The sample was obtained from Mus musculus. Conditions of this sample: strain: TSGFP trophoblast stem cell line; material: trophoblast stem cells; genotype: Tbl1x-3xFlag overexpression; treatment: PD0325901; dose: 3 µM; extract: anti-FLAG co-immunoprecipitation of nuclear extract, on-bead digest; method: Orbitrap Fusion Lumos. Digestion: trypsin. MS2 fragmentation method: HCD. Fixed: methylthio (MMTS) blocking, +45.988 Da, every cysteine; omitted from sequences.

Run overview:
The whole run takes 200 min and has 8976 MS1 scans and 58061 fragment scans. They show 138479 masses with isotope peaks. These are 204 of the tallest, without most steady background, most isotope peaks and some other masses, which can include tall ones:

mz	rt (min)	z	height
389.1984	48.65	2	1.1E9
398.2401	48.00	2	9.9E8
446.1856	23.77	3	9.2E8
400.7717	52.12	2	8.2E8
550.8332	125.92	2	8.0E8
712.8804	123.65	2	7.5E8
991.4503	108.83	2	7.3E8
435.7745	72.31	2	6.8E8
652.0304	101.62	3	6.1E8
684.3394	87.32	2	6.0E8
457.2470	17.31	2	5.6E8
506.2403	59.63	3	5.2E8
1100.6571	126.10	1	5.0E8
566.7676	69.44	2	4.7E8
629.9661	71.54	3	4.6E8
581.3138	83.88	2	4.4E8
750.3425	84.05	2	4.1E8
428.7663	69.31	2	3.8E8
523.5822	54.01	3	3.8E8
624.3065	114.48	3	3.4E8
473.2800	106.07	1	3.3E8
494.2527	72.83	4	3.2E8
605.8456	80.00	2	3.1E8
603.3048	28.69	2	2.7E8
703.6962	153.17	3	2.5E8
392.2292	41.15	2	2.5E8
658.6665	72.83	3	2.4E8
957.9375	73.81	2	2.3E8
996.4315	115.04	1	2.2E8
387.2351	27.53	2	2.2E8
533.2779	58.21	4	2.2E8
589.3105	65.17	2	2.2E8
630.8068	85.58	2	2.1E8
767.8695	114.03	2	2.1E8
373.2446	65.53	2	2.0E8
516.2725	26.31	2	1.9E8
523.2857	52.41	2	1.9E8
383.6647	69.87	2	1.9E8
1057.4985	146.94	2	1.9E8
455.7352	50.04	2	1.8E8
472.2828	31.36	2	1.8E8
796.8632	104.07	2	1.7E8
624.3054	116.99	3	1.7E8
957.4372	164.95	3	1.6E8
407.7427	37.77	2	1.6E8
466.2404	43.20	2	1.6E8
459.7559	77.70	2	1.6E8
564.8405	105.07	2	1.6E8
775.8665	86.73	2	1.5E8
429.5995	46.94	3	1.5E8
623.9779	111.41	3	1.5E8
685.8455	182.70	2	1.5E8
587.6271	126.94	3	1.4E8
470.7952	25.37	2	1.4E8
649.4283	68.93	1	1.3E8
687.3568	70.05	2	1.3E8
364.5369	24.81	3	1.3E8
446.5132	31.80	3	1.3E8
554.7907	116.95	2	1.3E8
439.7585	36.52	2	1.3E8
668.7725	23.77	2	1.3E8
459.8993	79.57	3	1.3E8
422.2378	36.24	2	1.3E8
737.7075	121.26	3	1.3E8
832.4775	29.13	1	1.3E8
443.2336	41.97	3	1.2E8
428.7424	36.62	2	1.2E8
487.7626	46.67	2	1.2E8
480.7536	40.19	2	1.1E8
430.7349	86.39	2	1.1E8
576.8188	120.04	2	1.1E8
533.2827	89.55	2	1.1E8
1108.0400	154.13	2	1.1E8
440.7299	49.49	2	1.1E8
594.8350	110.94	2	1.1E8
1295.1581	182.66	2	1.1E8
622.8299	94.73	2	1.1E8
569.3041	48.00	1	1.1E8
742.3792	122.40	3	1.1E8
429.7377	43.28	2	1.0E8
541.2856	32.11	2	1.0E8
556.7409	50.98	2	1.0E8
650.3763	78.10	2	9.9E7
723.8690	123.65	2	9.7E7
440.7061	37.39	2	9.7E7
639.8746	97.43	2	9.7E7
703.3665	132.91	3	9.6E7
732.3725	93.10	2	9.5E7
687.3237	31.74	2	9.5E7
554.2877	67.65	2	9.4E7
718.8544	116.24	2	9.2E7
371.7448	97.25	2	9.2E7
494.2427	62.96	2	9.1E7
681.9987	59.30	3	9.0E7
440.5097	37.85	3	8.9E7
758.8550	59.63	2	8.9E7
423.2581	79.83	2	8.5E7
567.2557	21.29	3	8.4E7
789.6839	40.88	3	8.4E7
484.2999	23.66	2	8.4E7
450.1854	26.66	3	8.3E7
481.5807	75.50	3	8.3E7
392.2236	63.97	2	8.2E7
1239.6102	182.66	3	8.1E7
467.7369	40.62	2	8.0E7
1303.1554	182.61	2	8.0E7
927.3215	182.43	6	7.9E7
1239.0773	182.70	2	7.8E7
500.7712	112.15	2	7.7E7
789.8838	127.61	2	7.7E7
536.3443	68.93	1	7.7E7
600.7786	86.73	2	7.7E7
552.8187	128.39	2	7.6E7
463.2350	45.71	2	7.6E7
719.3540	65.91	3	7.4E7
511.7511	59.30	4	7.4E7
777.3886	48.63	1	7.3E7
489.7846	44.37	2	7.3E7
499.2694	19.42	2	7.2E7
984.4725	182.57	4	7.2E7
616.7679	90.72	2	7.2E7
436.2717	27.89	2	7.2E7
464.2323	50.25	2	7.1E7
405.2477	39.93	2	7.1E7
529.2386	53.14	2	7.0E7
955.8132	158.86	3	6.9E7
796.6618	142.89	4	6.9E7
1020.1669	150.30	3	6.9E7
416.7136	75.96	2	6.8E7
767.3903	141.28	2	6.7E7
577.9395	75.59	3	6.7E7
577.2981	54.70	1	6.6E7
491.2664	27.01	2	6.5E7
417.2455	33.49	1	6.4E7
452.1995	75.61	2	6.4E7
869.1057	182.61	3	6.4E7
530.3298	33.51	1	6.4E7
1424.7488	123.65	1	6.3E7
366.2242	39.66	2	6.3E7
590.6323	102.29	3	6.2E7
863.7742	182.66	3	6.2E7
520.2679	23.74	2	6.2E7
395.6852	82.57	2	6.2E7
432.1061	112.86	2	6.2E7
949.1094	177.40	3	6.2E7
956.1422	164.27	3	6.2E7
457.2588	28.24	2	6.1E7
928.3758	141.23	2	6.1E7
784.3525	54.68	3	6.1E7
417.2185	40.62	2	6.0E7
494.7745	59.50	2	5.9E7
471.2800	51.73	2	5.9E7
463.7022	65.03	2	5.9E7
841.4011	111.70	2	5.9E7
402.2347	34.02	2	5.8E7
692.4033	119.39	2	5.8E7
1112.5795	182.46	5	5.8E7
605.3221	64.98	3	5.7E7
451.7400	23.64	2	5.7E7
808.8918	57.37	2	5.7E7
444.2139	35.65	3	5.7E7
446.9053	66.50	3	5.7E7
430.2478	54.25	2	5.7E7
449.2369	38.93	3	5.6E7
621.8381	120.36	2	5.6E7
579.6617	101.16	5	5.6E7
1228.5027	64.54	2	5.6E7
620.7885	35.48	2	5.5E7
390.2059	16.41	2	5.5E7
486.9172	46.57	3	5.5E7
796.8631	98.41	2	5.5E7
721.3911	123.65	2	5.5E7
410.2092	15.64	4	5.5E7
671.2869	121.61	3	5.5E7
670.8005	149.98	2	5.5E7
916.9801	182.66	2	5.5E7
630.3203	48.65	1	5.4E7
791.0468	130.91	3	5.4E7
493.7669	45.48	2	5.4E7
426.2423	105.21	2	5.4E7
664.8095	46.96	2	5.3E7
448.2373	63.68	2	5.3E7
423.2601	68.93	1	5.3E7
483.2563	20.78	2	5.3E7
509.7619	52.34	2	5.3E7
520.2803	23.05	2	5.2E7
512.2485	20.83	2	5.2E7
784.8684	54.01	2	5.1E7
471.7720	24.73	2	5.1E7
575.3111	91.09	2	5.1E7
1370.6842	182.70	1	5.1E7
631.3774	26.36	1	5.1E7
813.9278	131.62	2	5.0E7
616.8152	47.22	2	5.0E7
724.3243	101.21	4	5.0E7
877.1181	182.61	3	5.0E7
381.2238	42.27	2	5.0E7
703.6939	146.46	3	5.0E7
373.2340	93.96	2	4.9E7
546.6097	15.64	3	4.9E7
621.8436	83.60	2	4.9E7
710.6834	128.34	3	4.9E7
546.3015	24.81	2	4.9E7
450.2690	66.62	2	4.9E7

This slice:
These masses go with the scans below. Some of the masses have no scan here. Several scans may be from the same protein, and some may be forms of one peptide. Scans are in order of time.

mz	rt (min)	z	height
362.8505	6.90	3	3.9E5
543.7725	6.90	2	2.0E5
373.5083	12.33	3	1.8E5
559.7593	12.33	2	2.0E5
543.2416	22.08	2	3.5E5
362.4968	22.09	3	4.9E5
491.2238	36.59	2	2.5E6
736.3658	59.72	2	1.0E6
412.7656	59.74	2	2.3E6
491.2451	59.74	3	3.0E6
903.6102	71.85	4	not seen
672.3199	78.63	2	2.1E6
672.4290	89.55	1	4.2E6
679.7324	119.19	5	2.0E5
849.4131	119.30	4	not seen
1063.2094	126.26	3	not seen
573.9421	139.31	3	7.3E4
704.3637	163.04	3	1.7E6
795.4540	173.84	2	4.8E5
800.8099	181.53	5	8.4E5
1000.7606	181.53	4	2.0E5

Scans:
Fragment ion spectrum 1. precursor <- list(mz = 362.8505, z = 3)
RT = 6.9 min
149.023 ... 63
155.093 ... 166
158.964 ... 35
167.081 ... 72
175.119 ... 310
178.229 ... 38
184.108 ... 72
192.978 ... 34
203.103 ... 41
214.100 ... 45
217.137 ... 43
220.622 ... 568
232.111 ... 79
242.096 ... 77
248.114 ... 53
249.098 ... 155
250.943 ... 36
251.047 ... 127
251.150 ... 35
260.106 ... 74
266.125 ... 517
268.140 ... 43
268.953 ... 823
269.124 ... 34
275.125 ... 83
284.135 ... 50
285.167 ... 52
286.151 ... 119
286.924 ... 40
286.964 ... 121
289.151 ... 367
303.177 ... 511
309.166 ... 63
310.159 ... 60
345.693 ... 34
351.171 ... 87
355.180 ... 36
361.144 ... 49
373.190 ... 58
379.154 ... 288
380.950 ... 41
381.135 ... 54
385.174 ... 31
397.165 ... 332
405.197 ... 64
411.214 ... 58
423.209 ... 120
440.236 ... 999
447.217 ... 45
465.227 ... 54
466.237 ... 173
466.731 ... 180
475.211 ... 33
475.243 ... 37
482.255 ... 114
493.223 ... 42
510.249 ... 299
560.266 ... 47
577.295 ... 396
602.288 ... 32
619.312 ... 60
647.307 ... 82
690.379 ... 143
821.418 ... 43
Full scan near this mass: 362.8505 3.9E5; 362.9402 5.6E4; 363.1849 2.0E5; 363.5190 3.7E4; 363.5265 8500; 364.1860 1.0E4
Peak labels:
m/z 175.119: y1 +R
m/z 303.177: y2 +Q
m/z 440.236: y3 +H
m/z 220.622: y3++
m/z 577.295: y4 +H
m/z 289.151: y4++
m/z 690.379: y5 +I
m/z 345.693: y5++
m/z 821.418: y6 +M
m/z 411.214: y6++
m/z 475.243: y7++ +Q
m/z 266.125: b2 +HQ
m/z 397.165: b3 +M
m/z 510.249: b4 +I
m/z 647.307: b5 +H
m/z 285.167: y2-H2O
m/z 286.151: y2-NH3
m/z 423.209: y3-NH3
m/z 560.266: y4-NH3
m/z 466.731: y7-NH3++
m/z 248.114: b2-H2O
m/z 249.098: b2-NH3
m/z 379.154: b3-H2O
m/z 493.223: b4-NH3
m/z 482.255: a4
m/z 619.312: a5
m/z 232.111: internal QM-CO
m/z 251.150: internal IH
m/z 260.106: internal QM
m/z 275.125: internal HH
m/z 373.190: internal QMI
Best hit: HQMIHHQR
How sure: very high
Lower-ranked matches: nothing close

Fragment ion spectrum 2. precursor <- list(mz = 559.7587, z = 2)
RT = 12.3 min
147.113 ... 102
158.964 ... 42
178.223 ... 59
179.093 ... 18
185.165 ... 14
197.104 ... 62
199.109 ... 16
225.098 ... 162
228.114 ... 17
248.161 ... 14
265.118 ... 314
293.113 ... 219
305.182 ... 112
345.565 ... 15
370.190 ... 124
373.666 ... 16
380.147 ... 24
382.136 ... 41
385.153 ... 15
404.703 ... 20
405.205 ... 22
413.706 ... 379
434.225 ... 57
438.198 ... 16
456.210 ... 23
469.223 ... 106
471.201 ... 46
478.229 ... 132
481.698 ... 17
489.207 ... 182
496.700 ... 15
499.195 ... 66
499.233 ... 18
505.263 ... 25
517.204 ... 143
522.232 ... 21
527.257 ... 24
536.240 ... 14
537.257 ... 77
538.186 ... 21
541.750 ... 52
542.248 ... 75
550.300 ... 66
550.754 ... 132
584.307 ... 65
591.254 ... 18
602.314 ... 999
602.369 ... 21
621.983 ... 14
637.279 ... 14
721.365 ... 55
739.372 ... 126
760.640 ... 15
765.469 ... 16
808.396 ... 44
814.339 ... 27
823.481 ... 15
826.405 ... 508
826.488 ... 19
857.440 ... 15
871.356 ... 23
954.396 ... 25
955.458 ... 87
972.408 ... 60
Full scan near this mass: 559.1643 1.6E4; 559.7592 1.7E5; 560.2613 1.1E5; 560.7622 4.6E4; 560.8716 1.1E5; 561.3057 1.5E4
Peak labels:
m/z 147.113: y1 +K
m/z 248.161: y2 +T
m/z 305.182: y3 +G
m/z 434.225: y4 +E
m/z 505.263: y5 +A
m/z 602.314: y6 +P
m/z 739.372: y7 +H
m/z 370.190: y7++
m/z 826.405: y8 +S
m/z 413.706: y8++
m/z 478.229: y9++ +E
m/z 293.113: b2 +YE
m/z 380.147: b3 +S
m/z 517.204: b4 +H
m/z 814.339: b7 +PAE
m/z 871.356: b8 +G
m/z 972.408: b9 +T
m/z 584.307: y6-H2O
m/z 721.365: y7-H2O
m/z 808.396: y8-H2O
m/z 404.703: y8-H2O++
m/z 469.223: y9-H2O++
m/z 499.195: b4-H2O
m/z 954.396: b9-H2O
m/z 265.118: a2
m/z 489.207: a4
m/z 550.754: prec-H2O++
m/z 197.104: internal SH-CO
m/z 225.098: internal SH
m/z 456.210: internal PAEGT
Best hit: YESHPAEGTK
How sure: very high
Lower-ranked matches: nothing close

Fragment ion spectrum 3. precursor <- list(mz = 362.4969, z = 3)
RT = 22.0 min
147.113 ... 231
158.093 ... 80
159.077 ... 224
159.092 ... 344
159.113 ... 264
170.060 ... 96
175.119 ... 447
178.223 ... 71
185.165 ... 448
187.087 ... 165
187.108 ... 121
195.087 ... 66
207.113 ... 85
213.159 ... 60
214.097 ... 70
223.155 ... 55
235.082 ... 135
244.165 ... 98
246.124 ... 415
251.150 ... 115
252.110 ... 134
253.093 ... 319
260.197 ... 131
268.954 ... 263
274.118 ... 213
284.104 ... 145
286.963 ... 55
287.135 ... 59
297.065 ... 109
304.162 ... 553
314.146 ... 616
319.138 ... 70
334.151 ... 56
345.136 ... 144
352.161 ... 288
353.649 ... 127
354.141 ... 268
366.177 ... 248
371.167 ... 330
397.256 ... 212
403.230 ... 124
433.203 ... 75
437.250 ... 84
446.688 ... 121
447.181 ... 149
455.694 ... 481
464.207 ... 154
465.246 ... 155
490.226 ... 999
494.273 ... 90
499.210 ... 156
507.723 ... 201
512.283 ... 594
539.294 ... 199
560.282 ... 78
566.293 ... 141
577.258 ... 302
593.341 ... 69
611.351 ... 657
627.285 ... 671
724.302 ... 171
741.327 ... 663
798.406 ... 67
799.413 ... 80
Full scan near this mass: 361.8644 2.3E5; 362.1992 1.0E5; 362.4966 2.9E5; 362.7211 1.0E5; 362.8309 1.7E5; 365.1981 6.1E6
Peak labels:
m/z 175.119: y1 +R
m/z 304.162: y2 +E
m/z 433.203: y3 +E
m/z 490.226: y4 +G
m/z 627.285: y5 +H
m/z 314.146: y5++
m/z 741.327: y6 +N
m/z 371.167: y6++
m/z 464.207: y7++ +W
m/z 507.723: y8++ +S
m/z 159.077: b2 +AS
m/z 158.093: y1-NH3
m/z 287.135: y2-NH3
m/z 724.302: y6-NH3
m/z 455.694: y7-NH3++
m/z 499.210: y8-NH3++
m/z 447.181: b8-H2O++
m/z 195.087: internal HG
m/z 246.124: internal SW-CO
m/z 252.110: internal NH
m/z 274.118: internal SW
m/z 159.092: imm. W
Best hit: ASWNHGEER
How sure: very high
Lower-ranked matches: nothing close

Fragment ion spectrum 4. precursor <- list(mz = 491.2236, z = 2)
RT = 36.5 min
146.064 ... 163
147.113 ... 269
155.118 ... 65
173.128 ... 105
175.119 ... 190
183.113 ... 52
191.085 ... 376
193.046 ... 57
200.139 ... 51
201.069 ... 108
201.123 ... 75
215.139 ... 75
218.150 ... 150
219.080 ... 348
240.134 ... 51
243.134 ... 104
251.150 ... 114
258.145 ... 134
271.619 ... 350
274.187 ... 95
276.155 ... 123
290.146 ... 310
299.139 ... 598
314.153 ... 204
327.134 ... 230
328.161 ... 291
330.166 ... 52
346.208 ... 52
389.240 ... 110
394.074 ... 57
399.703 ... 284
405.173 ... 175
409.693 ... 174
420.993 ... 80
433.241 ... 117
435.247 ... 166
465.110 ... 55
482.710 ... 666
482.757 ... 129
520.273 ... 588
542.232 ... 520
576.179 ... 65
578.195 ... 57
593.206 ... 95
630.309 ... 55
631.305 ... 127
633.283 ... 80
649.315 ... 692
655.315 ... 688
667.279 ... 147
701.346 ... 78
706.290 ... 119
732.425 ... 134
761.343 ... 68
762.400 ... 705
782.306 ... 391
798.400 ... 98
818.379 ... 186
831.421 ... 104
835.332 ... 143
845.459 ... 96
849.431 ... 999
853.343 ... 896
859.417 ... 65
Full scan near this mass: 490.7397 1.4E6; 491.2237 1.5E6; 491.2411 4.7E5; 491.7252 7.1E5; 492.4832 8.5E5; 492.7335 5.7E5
Peak labels:
m/z 147.113: y1 +K
m/z 276.155: y2 +E
m/z 389.240: y3 +L
m/z 667.279: y5 +CE
m/z 782.306: y6 +D
m/z 853.343: y7 +A
m/z 200.139: b2 +KA
m/z 593.206: b5 +DCE
m/z 706.290: b6 +L
m/z 835.332: b7 +E
m/z 258.145: y2-H2O
m/z 183.113: b2-NH3
m/z 576.179: b5-NH3
m/z 482.710: prec-NH3++
m/z 394.074: internal DCE
m/z 465.110: internal ADCE
Best hit: KADCELEK
How sure: very high
Lower-ranked matches: nothing close

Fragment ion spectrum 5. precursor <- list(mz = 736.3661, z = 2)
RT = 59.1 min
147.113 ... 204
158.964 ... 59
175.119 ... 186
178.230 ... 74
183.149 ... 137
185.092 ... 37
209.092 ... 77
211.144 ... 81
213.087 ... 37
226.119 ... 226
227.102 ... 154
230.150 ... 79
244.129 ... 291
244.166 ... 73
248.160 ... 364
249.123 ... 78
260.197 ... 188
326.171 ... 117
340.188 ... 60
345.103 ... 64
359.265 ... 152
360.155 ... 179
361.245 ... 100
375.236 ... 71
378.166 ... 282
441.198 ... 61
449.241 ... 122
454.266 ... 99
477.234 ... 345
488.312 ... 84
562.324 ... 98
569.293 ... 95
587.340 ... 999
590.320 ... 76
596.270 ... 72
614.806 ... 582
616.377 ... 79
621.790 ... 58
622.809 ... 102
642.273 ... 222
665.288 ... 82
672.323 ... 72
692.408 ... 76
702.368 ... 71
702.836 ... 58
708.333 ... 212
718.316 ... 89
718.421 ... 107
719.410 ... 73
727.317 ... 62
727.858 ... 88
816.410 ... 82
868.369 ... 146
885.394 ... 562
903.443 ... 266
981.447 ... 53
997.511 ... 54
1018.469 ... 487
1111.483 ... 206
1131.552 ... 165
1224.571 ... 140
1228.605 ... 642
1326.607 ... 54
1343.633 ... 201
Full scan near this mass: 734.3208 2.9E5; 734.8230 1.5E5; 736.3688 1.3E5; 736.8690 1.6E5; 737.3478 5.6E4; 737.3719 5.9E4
Peak labels:
m/z 147.113: y1 +K
m/z 248.160: y2 +T
m/z 361.245: y3 +I
m/z 587.340: y5 +PE
m/z 702.368: y6 +D
m/z 816.410: y7 +N
m/z 903.443: y8 +S
m/z 1018.469: y9 +D
m/z 1131.552: y10 +L
m/z 1228.605: y11 +P
m/z 614.806: y11++
m/z 1343.633: y12 +D
m/z 672.323: y12++
m/z 244.129: b2 +KD
m/z 454.266: b4 +PL
m/z 569.293: b5 +D
m/z 885.394: b8 +SND
m/z 1111.483: b10 +PE
m/z 1224.571: b11 +I
m/z 230.150: y2-H2O
m/z 1326.607: y12-NH3
m/z 226.119: b2-H2O
m/z 227.102: b2-NH3
m/z 868.369: b8-NH3
m/z 727.858: prec-NH3++
m/z 183.149: internal PL-CO
m/z 185.092: internal DP-CO
m/z 211.144: internal PL
m/z 213.087: internal DP
m/z 326.171: internal DPL
m/z 340.188: internal PEI
m/z 441.198: internal DPLD
m/z 642.273: internal PLDSND
Best hit: KDPLDSNDPEITK
How sure: very high
Lower-ranked matches: nothing close

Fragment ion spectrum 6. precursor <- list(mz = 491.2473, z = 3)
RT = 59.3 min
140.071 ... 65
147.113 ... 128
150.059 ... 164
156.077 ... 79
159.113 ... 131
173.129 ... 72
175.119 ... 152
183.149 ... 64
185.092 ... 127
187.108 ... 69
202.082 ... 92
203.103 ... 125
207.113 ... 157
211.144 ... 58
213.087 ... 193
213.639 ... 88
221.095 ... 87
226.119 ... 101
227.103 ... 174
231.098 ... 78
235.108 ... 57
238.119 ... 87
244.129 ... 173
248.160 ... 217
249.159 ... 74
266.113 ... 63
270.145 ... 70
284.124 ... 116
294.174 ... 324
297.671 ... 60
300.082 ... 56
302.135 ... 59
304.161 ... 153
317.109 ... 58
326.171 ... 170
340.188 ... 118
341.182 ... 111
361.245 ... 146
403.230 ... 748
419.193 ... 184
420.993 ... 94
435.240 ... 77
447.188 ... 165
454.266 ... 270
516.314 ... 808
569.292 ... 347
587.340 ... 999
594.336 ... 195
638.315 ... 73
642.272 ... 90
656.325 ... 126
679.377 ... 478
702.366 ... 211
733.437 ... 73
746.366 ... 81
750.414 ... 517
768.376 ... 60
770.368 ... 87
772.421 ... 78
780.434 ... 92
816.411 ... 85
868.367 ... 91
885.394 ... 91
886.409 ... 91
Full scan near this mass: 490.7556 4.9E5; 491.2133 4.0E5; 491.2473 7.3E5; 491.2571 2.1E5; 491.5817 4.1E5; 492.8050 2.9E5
The same neutral mass as scan 5, at another charge and at about the same time. Recurring here: that scan's b5, b8, y1, y2, y3, y5, y6 and y7.
Peak labels:
m/z 147.113: y1 +K
m/z 248.160: y2 +T
m/z 361.245: y3 +I
m/z 587.340: y5 +PE
m/z 294.174: y5++
m/z 702.366: y6 +D
m/z 816.411: y7 +N
m/z 244.129: b2 +KD
m/z 341.182: b3 +P
m/z 454.266: b4 +L
m/z 569.292: b5 +D
m/z 656.325: b6 +S
m/z 770.368: b7 +N
m/z 885.394: b8 +D
m/z 886.409: y8-NH3
m/z 226.119: b2-H2O
m/z 227.103: b2-NH3
m/z 638.315: b6-H2O
m/z 868.367: b8-NH3
m/z 317.109: internal DSN
m/z 326.171: internal DPL
m/z 340.188: internal PEI
m/z 642.272: internal PLDSND
Best hit: KDPLDSNDPEITK
How sure: very high
Lower-ranked matches: nothing close

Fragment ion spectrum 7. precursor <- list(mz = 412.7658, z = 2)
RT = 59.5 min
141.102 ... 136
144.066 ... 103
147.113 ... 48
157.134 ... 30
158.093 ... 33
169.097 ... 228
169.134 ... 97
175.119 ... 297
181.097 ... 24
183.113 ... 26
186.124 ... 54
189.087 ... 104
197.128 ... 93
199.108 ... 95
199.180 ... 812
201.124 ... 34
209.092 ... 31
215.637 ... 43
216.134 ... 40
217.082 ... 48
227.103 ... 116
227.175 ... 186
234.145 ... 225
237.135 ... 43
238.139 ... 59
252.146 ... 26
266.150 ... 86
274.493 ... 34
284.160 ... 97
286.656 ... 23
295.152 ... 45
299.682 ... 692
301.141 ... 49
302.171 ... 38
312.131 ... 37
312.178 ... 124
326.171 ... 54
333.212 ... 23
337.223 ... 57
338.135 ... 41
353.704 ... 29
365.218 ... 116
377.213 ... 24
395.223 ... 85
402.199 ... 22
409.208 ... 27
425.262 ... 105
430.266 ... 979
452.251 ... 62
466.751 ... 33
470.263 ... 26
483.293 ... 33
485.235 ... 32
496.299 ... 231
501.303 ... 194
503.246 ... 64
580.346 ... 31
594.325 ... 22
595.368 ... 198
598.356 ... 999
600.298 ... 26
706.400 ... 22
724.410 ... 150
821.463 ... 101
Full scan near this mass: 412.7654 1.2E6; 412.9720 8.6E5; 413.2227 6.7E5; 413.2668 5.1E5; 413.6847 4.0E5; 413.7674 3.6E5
Peak labels:
m/z 147.113: y1 +K
m/z 234.145: y2 +S
m/z 333.212: y3 +V
m/z 430.266: y4 +P
m/z 215.637: y4++
m/z 501.303: y5 +A
m/z 598.356: y6 +P
m/z 299.682: y6++
m/z 227.175: b2 +LL
m/z 216.134: y2-H2O
m/z 483.293: y5-H2O
m/z 580.346: y6-H2O
m/z 199.180: a2
m/z 141.102: internal PA-CO
m/z 169.097: internal PA
m/z 169.134: internal PV-CO
m/z 197.128: internal PV
m/z 266.150: internal PAP
m/z 284.160: internal PVS
m/z 365.218: internal PAPV
m/z 452.251: internal PAPVS
Best hit: LLPAPVSK
How sure: very high
Lower-ranked matches: nothing close

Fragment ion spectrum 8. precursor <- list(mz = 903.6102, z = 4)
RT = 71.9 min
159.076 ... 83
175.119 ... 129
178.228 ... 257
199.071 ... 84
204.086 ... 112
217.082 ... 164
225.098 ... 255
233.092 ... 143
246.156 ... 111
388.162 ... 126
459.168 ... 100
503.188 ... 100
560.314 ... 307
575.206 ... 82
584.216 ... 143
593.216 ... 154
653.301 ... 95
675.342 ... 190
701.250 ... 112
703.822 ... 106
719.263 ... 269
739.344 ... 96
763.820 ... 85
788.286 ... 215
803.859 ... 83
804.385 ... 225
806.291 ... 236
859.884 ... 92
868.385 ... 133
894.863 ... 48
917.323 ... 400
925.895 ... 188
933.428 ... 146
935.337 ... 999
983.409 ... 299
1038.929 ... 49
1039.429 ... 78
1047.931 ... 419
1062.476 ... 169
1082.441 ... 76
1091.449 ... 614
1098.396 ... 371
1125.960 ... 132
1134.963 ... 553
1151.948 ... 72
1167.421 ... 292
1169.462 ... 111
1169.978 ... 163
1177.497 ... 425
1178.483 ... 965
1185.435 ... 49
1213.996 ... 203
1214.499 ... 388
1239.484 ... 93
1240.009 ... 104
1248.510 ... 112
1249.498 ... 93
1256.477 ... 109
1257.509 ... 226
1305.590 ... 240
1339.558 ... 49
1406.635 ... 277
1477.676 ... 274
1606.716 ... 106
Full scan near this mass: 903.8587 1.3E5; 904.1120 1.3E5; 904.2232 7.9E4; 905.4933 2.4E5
Peak labels:
m/z 175.119: y1 +R
m/z 246.156: y2 +A
m/z 560.314: y5 +TNV
m/z 675.342: y6 +D
m/z 804.385: y7 +E
m/z 933.428: y8 +E
m/z 1062.476: y9 +E
m/z 1177.497: y10 +D
m/z 1305.590: y11 +K
m/z 653.301: y11++
m/z 1406.635: y12 +T
m/z 703.822: y12++
m/z 1477.676: y13 +A
m/z 739.344: y13++
m/z 1606.716: y14 +E
m/z 803.859: y14++
m/z 868.385: y15++ +E
m/z 925.895: y16++ +D
m/z 983.409: y17++ +D
m/z 1047.931: y18++ +E
m/z 1091.449: y19++ +S
m/z 1134.963: y20++ +S
m/z 1178.483: y21++ +S
m/z 1213.996: y22++ +A
m/z 1257.509: y23++ +S
m/z 225.098: b2 +SH
m/z 388.162: b3 +Y
m/z 503.188: b4 +D
m/z 719.263: b6 +SE
m/z 806.291: b7 +S
m/z 935.337: b8 +E
m/z 1098.396: b9 +Y
m/z 1185.435: b10 +S
m/z 593.216: b10++
m/z 1256.477: b11 +A
m/z 1038.929: y18-H2O++
m/z 1082.441: y19-H2O++
m/z 1125.960: y20-H2O++
m/z 1248.510: y23-H2O++
m/z 701.250: b6-H2O
m/z 788.286: b7-H2O
m/z 917.323: b8-H2O
m/z 459.168: b8-H2O++
m/z 1167.421: b10-H2O
m/z 584.216: b10-H2O++
m/z 159.076: internal SA
m/z 199.071: internal SE-H2O
m/z 217.082: internal SE
m/z 1039.429: y18-H2O++ isotope
m/z 1214.499: y22++ isotope
Best hit: SHYDSESEYSASSSEDDEEATKDEEEDTNVAR
How sure: very high
Lower-ranked matches: nothing close

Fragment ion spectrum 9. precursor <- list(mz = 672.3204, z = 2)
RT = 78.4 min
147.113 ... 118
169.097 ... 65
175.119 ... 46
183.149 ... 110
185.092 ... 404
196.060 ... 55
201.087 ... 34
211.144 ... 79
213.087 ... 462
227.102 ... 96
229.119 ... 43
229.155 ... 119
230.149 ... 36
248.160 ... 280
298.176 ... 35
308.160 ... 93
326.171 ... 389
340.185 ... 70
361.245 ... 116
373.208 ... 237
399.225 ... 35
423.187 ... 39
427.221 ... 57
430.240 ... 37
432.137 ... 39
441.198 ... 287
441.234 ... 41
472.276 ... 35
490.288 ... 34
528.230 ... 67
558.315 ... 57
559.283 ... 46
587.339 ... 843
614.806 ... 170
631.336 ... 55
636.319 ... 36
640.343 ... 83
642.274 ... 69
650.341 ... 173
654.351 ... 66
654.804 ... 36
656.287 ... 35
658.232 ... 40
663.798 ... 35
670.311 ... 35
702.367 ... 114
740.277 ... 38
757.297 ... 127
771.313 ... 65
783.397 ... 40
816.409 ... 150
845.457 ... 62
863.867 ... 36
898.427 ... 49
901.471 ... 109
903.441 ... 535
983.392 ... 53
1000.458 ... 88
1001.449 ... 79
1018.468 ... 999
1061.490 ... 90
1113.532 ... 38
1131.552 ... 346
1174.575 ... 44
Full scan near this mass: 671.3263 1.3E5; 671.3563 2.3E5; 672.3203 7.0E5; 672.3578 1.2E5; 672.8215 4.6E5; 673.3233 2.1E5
Against scan 5, the neutral mass is about 128.09 Da lighter. Shared peaks include scan 5's y3, y5, y6, y7, y8, y9, y10 and y11++. Moved by the same mass: scan 5's b4 to 326.171 (b3 here), b5 to 441.198 (b4 here), b8 to 757.297 (b7 here), b10 to 983.392 (b9 here).
Peak labels:
m/z 147.113: y1 +K
m/z 248.160: y2 +T
m/z 361.245: y3 +I
m/z 490.288: y4 +E
m/z 587.339: y5 +P
m/z 702.367: y6 +D
m/z 816.409: y7 +N
m/z 903.441: y8 +S
m/z 1018.468: y9 +D
m/z 1131.552: y10 +L
m/z 614.806: y11++ +P
m/z 213.087: b2 +DP
m/z 326.171: b3 +L
m/z 441.198: b4 +D
m/z 528.230: b5 +S
m/z 642.274: b6 +N
m/z 757.297: b7 +D
m/z 983.392: b9 +PE
m/z 230.149: y2-H2O
m/z 472.276: y4-H2O
m/z 1000.458: y9-H2O
m/z 1001.449: y9-NH3
m/z 1113.532: y10-H2O
m/z 308.160: b3-H2O
m/z 423.187: b4-H2O
m/z 740.277: b7-NH3
m/z 185.092: a2
m/z 298.176: a3
m/z 183.149: internal PL-CO
m/z 211.144: internal PL
m/z 227.102: internal PE
m/z 229.119: internal LD
m/z 340.185: internal PEI
m/z 432.137: internal DSND
m/z 441.234: internal PEIT
Best hit: DPLDSNDPEITK
How sure: very high
Lower-ranked matches: nothing close

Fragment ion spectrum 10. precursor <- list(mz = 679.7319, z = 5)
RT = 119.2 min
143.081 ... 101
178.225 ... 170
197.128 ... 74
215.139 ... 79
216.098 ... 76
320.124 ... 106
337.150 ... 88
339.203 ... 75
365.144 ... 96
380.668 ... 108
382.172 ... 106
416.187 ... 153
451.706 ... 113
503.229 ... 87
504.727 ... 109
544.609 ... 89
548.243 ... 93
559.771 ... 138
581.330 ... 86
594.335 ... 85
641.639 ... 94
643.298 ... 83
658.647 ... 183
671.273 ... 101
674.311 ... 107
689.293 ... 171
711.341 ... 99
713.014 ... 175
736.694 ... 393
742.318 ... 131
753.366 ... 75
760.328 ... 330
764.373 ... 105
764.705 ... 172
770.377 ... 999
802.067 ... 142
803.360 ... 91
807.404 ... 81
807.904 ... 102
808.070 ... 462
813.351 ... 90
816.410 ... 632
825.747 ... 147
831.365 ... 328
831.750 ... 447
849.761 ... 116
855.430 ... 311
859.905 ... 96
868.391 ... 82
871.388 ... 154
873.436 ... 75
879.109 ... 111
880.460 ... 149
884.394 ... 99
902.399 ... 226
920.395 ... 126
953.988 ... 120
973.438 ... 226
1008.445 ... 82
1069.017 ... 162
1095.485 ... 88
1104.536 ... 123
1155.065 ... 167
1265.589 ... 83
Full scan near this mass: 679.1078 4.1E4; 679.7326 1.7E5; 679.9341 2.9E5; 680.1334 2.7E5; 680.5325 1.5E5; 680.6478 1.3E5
Peak labels:
m/z 871.388: y7
m/z 1008.445: y8 +H
m/z 504.727: y8++
m/z 1095.485: y9 +S
m/z 548.243: y9++
m/z 1265.589: y11 +GL
m/z 711.341: y13++ +GV
m/z 816.410: y15++ +PL
m/z 544.609: y15+++
m/z 880.460: y16++ +K
m/z 953.988: y17++ +F
m/z 1069.017: y19++ +DD
m/z 713.014: y19+++
m/z 1104.536: y20++ +A
m/z 736.694: y20+++
m/z 1155.065: y21++ +T
m/z 770.377: y21+++
m/z 808.070: y22+++ +L
m/z 831.750: y23+++ +A
m/z 855.430: y24+++ +A
m/z 879.109: y25+++ +A
m/z 689.293: b8
m/z 760.328: b9 +A
m/z 831.365: b10 +A
m/z 902.399: b11 +A
m/z 973.438: b12 +A
m/z 674.311: y12-NH3++
m/z 807.404: y15-H2O++
m/z 807.904: y15-NH3++
m/z 742.318: b9-H2O
m/z 813.351: b10-H2O
m/z 884.394: b11-H2O
m/z 143.081: internal AA
m/z 197.128: internal LT-H2O
m/z 215.139: internal LT
Best hit: VGSMEGGAAAAALTADDFKPLGVGLSHSENHQEK
How sure: high
Lower-ranked matches: nothing close

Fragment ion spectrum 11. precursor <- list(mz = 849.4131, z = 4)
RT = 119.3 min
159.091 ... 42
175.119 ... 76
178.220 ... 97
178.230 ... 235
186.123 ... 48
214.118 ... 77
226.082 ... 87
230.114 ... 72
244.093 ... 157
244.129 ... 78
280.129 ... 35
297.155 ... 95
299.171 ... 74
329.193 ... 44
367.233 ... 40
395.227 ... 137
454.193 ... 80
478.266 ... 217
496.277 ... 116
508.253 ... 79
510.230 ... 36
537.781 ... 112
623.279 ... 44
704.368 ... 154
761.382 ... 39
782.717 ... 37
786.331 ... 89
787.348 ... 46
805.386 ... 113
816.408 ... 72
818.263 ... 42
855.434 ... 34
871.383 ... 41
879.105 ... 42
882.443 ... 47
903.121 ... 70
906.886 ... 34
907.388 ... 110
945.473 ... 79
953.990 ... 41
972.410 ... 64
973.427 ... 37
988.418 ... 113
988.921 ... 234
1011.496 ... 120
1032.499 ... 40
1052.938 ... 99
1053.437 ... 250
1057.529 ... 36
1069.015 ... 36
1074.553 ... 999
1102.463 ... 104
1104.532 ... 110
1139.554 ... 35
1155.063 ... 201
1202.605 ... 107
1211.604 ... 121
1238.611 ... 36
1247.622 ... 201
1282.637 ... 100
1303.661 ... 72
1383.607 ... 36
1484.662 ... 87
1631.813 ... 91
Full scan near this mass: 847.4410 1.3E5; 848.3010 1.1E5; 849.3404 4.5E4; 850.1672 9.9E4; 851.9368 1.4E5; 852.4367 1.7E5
The same neutral mass as scan 10, in a different charge state and at about the same time. The peaks in common include that scan's y7, y15++, y17++, y19++, y20++, y21++, y24+++ and y25+++.
Peak labels:
m/z 871.383: y7
m/z 1631.813: y15
m/z 816.408: y15++
m/z 953.990: y17++ +FK
m/z 1011.496: y18++ +D
m/z 1069.015: y19++ +D
m/z 1104.532: y20++ +A
m/z 1155.063: y21++ +T
m/z 1211.604: y22++ +L
m/z 1282.637: y24++ +AA
m/z 855.434: y24+++
m/z 879.105: y25+++ +A
m/z 945.473: y28+++ +GAA
m/z 244.129: b3 +VGS
m/z 973.427: b12
m/z 1202.605: y22-H2O++
m/z 1238.611: y23-NH3++
m/z 214.118: internal AAA
m/z 226.082: internal EGG-H2O
m/z 244.093: internal EGG
m/z 367.233: internal PLGV
Best hit: VGSMEGGAAAAALTADDFKPLGVGLSHSENHQEK
How sure: high
Lower-ranked matches: nothing close

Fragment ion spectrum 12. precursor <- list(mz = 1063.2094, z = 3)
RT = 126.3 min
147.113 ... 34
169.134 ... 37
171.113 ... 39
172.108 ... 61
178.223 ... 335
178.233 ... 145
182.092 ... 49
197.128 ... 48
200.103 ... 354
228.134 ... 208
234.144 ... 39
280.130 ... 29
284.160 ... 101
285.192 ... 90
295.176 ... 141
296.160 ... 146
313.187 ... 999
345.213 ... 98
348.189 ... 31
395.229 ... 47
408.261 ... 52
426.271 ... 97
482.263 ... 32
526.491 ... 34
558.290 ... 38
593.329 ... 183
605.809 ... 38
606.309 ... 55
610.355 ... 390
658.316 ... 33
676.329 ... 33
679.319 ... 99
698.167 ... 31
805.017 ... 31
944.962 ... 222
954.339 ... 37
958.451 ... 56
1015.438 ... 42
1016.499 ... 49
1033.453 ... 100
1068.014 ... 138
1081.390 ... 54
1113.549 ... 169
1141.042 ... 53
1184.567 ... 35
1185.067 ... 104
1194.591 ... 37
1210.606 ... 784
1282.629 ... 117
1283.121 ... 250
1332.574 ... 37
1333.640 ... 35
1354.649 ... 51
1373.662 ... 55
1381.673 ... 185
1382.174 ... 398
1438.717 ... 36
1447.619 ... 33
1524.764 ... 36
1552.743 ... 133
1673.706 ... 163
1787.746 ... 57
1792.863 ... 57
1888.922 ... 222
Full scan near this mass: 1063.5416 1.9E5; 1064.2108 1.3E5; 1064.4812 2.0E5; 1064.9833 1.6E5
Peak labels:
m/z 147.113: y1 +K
m/z 234.144: y2 +S
m/z 348.189: y3 +N
m/z 1016.499: y9
m/z 1113.549: y10 +P
m/z 1210.606: y11 +P
m/z 605.809: y11++
m/z 1888.922: y17
m/z 944.962: y17++
m/z 1141.042: y21++
m/z 1184.567: y22++ +S
m/z 1282.629: y24++ +PV
m/z 1381.673: y26++ +PT
m/z 200.103: b2 +QA
m/z 313.187: b3 +L
m/z 426.271: b4 +L
m/z 558.290: y5-NH3
m/z 182.092: b2-H2O
m/z 295.176: b3-H2O
m/z 296.160: b3-NH3
m/z 408.261: b4-H2O
m/z 172.108: a2
m/z 285.192: a3
m/z 169.134: internal PV-CO
m/z 197.128: internal PV
m/z 228.134: internal QV
m/z 284.160: internal PVS
m/z 395.229: internal PTPV
m/z 482.263: internal PTPVS
m/z 679.319: internal PPSPYH
m/z 606.309: y11++ isotope
m/z 1283.121: y24++ isotope
m/z 1382.174: y26++ isotope
Best hit: QALLPTPVSFGSTPPSPYHPPPQSEQVNSK
How sure: high
Lower-ranked matches: nothing close

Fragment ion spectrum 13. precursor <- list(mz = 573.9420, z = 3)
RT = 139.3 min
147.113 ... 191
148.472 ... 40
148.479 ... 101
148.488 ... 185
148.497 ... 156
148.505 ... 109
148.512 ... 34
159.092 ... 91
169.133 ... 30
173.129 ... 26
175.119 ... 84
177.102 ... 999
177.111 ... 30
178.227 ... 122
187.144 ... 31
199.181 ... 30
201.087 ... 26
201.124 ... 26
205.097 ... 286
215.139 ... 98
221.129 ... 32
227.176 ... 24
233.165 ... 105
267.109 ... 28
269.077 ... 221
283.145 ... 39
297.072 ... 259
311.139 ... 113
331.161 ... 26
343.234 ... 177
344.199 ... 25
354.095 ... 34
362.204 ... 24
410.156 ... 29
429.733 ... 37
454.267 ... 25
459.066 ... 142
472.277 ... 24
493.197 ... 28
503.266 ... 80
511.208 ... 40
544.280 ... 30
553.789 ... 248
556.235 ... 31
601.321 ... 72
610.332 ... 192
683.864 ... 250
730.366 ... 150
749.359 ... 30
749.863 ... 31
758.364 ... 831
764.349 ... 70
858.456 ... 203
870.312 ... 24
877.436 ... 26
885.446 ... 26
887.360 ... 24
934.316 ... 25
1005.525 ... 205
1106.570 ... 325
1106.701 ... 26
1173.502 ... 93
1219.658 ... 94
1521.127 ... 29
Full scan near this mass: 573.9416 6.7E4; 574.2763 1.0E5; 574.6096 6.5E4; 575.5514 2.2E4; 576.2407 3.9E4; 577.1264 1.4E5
Peak labels:
m/z 147.113: y1 +K
m/z 343.234: y3 +PV
m/z 472.277: y4 +E
m/z 601.321: y5 +E
m/z 730.366: y6 +E
m/z 858.456: y7 +K
m/z 429.733: y7++
m/z 1005.525: y8 +F
m/z 503.266: y8++
m/z 1106.570: y9 +T
m/z 553.789: y9++
m/z 1219.658: y10 +I
m/z 610.332: y10++
m/z 683.864: y11++ +F
m/z 758.364: y12++ +C
m/z 205.097: b2 +GF
m/z 354.095: b3 +C
m/z 454.267: y4-H2O
m/z 749.359: y12-H2O++
m/z 177.102: a2
m/z 187.144: internal IT-CO
m/z 215.139: internal IT
m/z 269.077: internal FC-CO
m/z 297.072: internal FC
m/z 344.199: internal FIT-H2O
m/z 362.204: internal FIT
m/z 410.156: internal CFI
m/z 511.208: internal CFIT
m/z 749.863: y12-H2O++ isotope
Best hit: GFCFITFKEEEPVK
How sure: very high
Lower-ranked matches: nothing close

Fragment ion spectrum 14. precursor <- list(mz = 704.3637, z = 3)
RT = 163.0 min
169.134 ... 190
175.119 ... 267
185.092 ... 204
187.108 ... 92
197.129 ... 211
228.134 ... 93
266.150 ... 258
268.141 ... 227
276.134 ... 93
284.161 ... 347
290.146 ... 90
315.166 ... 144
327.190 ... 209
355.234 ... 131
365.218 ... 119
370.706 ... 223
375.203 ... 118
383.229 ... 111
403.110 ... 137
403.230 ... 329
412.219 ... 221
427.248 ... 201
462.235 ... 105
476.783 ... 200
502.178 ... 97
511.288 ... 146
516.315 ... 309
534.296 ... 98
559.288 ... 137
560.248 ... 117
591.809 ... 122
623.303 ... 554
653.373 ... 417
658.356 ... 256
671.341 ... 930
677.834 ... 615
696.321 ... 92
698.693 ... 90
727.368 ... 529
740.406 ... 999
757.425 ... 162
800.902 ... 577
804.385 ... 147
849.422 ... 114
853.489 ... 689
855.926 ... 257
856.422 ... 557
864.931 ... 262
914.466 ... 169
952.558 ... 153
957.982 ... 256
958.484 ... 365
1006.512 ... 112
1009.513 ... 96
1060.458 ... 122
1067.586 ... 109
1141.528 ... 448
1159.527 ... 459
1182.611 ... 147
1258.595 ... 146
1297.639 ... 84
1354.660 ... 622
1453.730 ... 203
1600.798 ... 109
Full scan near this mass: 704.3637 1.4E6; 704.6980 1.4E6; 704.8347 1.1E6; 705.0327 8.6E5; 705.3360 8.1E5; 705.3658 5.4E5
Peak labels:
m/z 175.119: y1 +R
m/z 290.146: y2 +D
m/z 403.230: y3 +L
m/z 516.315: y4 +I
m/z 653.373: y5 +H
m/z 327.190: y5++
m/z 740.406: y6 +S
m/z 370.706: y6++
m/z 853.489: y7 +L
m/z 427.248: y7++
m/z 952.558: y8 +V
m/z 476.783: y8++
m/z 1067.586: y9 +D
m/z 534.296: y9++
m/z 1182.611: y10 +D
m/z 591.809: y10++
m/z 1297.639: y11 +D
m/z 1354.660: y12 +G
m/z 677.834: y12++
m/z 1453.730: y13 +V
m/z 727.368: y13++
m/z 1600.798: y14 +F
m/z 800.902: y14++
m/z 864.931: y15++ +Q
m/z 914.466: y16++ +V
m/z 957.982: y17++ +S
m/z 1006.512: y18++ +P
m/z 671.341: y18+++
m/z 197.129: b2 +VP
m/z 284.161: b3 +S
m/z 383.229: b4 +V
m/z 511.288: b5 +Q
m/z 658.356: b6 +F
m/z 757.425: b7 +V
m/z 1159.527: b11
m/z 1258.595: b12 +V
m/z 855.926: y15-H2O++
m/z 856.422: y15-NH3++
m/z 266.150: b3-H2O
m/z 365.218: b4-H2O
m/z 169.134: a2
m/z 355.234: a4
m/z 698.693: prec-NH3+++
m/z 185.092: internal PS
m/z 187.108: internal SV
m/z 228.134: internal VQ
m/z 276.134: internal QF
m/z 315.166: internal SVQ
m/z 375.203: internal VQF
m/z 403.110: internal GDDD
m/z 412.219: internal PSVQ
m/z 462.235: internal SVQF
m/z 559.288: internal PSVQF
m/z 958.484: y17++ isotope
Best hit: VPSVQFVGDDDVLSHILDR
How sure: very high
Lower-ranked matches: nothing close

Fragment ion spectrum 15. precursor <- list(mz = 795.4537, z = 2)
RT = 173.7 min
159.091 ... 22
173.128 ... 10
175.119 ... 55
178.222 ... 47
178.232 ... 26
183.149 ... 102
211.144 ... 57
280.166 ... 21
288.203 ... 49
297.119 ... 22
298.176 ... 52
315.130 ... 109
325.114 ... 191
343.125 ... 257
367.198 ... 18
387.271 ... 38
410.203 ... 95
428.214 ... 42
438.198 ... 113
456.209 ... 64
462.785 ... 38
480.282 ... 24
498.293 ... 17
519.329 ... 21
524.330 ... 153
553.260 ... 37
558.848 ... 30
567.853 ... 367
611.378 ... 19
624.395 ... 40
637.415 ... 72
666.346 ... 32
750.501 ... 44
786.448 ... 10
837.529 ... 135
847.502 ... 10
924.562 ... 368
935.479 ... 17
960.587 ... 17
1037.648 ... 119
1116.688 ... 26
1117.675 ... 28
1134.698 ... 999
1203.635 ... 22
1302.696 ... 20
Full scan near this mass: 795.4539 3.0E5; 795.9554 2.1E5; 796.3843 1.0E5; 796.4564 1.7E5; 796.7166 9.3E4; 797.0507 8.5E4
Peak labels:
m/z 175.119: y1 +R
m/z 288.203: y2 +L
m/z 387.271: y3 +V
m/z 524.330: y4 +H
m/z 637.415: y5 +I
m/z 750.501: y6 +L
m/z 837.529: y7 +S
m/z 924.562: y8 +S
m/z 462.785: y8++
m/z 1037.648: y9 +L
m/z 519.329: y9++
m/z 1134.698: y10 +P
m/z 567.853: y10++
m/z 624.395: y11++ +L
m/z 343.125: b4
m/z 456.209: b5 +L
m/z 553.260: b6 +P
m/z 666.346: b7 +L
m/z 1203.635: b12
m/z 1302.696: b13 +V
m/z 1116.688: y10-H2O
m/z 1117.675: y10-NH3
m/z 558.848: y10-H2O++
m/z 325.114: b4-H2O
m/z 438.198: b5-H2O
m/z 935.479: b10-H2O
m/z 315.130: a4
m/z 428.214: a5
m/z 786.448: prec-H2O++
m/z 183.149: internal LP-CO
m/z 211.144: internal LP
m/z 280.166: internal SLP-H2O
m/z 298.176: internal SLP
m/z 498.293: internal PLSSL
m/z 611.378: internal PLSSLI
Best hit: (-17.03)-QSGSLPLSSLIHVLR
How sure: very high
Lower-ranked matches: nothing close

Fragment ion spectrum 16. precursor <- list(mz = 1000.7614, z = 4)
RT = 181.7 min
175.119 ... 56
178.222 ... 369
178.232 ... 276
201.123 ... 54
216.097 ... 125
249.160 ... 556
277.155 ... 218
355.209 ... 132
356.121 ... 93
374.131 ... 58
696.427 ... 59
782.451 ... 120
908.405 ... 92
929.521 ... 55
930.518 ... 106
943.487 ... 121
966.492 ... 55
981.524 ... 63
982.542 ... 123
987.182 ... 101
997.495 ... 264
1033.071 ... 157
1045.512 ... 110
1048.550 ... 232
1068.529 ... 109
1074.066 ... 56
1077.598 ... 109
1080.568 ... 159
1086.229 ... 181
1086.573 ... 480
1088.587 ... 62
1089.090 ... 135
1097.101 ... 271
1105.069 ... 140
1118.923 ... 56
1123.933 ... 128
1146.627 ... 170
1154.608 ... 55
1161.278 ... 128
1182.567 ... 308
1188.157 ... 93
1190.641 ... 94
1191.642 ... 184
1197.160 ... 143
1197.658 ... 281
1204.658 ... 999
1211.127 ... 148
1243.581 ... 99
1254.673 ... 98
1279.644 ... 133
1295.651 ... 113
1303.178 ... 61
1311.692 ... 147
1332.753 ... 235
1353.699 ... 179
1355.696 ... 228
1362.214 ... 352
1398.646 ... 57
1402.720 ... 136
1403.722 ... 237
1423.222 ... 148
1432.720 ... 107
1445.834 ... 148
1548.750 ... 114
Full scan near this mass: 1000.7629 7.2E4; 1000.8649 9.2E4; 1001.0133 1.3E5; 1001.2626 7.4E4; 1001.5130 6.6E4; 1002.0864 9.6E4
Peak labels:
m/z 355.209: y3 +HAK
m/z 997.495: y8
m/z 1068.529: y9 +A
m/z 1182.567: y10 +N
m/z 1295.651: y11 +L
m/z 1432.720: y12 +H
m/z 966.492: y17++
m/z 1211.127: y21++
m/z 1279.644: y22++ +H
m/z 1423.222: y25++ +SSL
m/z 1048.550: y28+++ +GQL
m/z 1086.229: y29+++ +L
m/z 1123.933: y30+++ +I
m/z 374.131: b4
m/z 201.123: y2-NH3
m/z 356.121: b4-H2O
m/z 1086.573: y29+++ isotope
Best hit: GDNSQQILGQLSSLHNVYLIASIDHLNAPLMWDHAK at M+1
How sure: high
Lower-ranked matches: nothing close

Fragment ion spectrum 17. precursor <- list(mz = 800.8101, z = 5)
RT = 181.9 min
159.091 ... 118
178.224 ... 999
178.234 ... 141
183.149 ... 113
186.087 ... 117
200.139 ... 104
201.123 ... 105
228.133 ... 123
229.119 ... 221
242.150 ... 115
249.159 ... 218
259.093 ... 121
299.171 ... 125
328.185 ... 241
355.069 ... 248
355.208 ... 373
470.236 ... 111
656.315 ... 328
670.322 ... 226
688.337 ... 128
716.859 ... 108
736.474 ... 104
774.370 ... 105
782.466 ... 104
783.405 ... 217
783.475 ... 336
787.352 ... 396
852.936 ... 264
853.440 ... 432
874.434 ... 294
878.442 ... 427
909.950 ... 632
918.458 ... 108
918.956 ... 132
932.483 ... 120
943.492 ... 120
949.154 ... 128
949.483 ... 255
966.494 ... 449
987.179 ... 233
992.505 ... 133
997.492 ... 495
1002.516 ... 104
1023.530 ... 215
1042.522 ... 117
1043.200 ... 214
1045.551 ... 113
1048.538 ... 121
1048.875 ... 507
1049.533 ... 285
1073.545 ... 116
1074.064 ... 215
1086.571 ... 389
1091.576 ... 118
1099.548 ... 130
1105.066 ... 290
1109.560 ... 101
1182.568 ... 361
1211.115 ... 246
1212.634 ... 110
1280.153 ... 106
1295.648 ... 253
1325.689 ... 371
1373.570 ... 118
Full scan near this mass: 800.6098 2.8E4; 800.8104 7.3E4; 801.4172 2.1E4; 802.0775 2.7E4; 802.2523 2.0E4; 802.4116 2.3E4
Peak labels:
m/z 355.208: y3 +HAK
m/z 470.236: y4 +D
m/z 656.315: y5 +W
m/z 787.352: y6 +M
m/z 997.492: y8 +PL
m/z 1182.568: y10 +NA
m/z 1295.648: y11 +L
m/z 716.859: y12++ +H
m/z 774.370: y13++ +D
m/z 874.434: y15++ +SI
m/z 909.950: y16++ +A
m/z 966.494: y17++ +I
m/z 1211.115: y21++
m/z 853.440: y22+++ +H
m/z 949.154: y25+++ +SSL
m/z 1048.538: y28+++ +GQL
m/z 200.139: y2-H2O
m/z 201.123: y2-NH3
m/z 299.171: internal LGQ
m/z 159.091: imm. W
m/z 949.483: y25+++ isotope
m/z 1048.875: y28+++ isotope
Best hit: GDNSQQILGQLSSLHNVYLIASIDHLNAPLMWDHAK at M+1
How sure: high
Lower-ranked matches: nothing close

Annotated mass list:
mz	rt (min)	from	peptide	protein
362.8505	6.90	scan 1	HQMIHHQR	Ylpm1
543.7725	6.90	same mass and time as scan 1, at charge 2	HQMIHHQR	Ylpm1
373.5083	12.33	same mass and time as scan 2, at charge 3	YESHPAEGTK	Ylpm1
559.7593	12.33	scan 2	YESHPAEGTK	Ylpm1
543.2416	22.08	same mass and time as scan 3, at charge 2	ASWNHGEER	Ylpm1
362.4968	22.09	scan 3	ASWNHGEER	Ylpm1
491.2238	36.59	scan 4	KADCELEK	Orc2
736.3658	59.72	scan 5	KDPLDSNDPEITK	Orc2
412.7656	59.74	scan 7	LLPAPVSK	Orc2
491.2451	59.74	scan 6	KDPLDSNDPEITK	Orc2
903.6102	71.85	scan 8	SHYDSESEYSASSSEDDEEATKDEEEDTNVAR	Orc2
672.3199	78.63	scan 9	DPLDSNDPEITK	Orc2
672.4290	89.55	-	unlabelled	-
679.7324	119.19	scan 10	VGSMEGGAAAAALTADDFKPLGVGLSHSENHQEK	Ylpm1
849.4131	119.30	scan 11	VGSMEGGAAAAALTADDFKPLGVGLSHSENHQEK	Ylpm1
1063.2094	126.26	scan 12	QALLPTPVSFGSTPPSPYHPPPQSEQVNSK	Ylpm1
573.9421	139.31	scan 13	GFCFITFKEEEPVK	Hnrnpd
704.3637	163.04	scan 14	VPSVQFVGDDDVLSHILDR	Orc2
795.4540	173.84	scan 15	(-17.03)-QSGSLPLSSLIHVLR	Orc2
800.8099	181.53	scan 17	GDNSQQILGQLSSLHNVYLIASIDHLNAPLMWDHAK at M+1	Orc2
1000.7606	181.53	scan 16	GDNSQQILGQLSSLHNVYLIASIDHLNAPLMWDHAK at M+1	Orc2

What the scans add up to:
- Scans 1, 2, 3, 10, 11 and 12: 5 peptides of YLP motif-containing protein 1 (Ylpm1, D3YWX2). These scans cover residues 126-133, 675-704, 792-801, 961-994 and 1186-1194 of its 2139 residues.
- Scans 4, 5, 6, 7, 8, 9, 14, 15, 16 and 17: 8 peptides of Origin recognition complex subunit 2 (Orc2, Q60862). These scans cover residues 11-29, 52-59, 120-132, 174-205, 216-223, 401-436 and 467-481 of its 576 residues.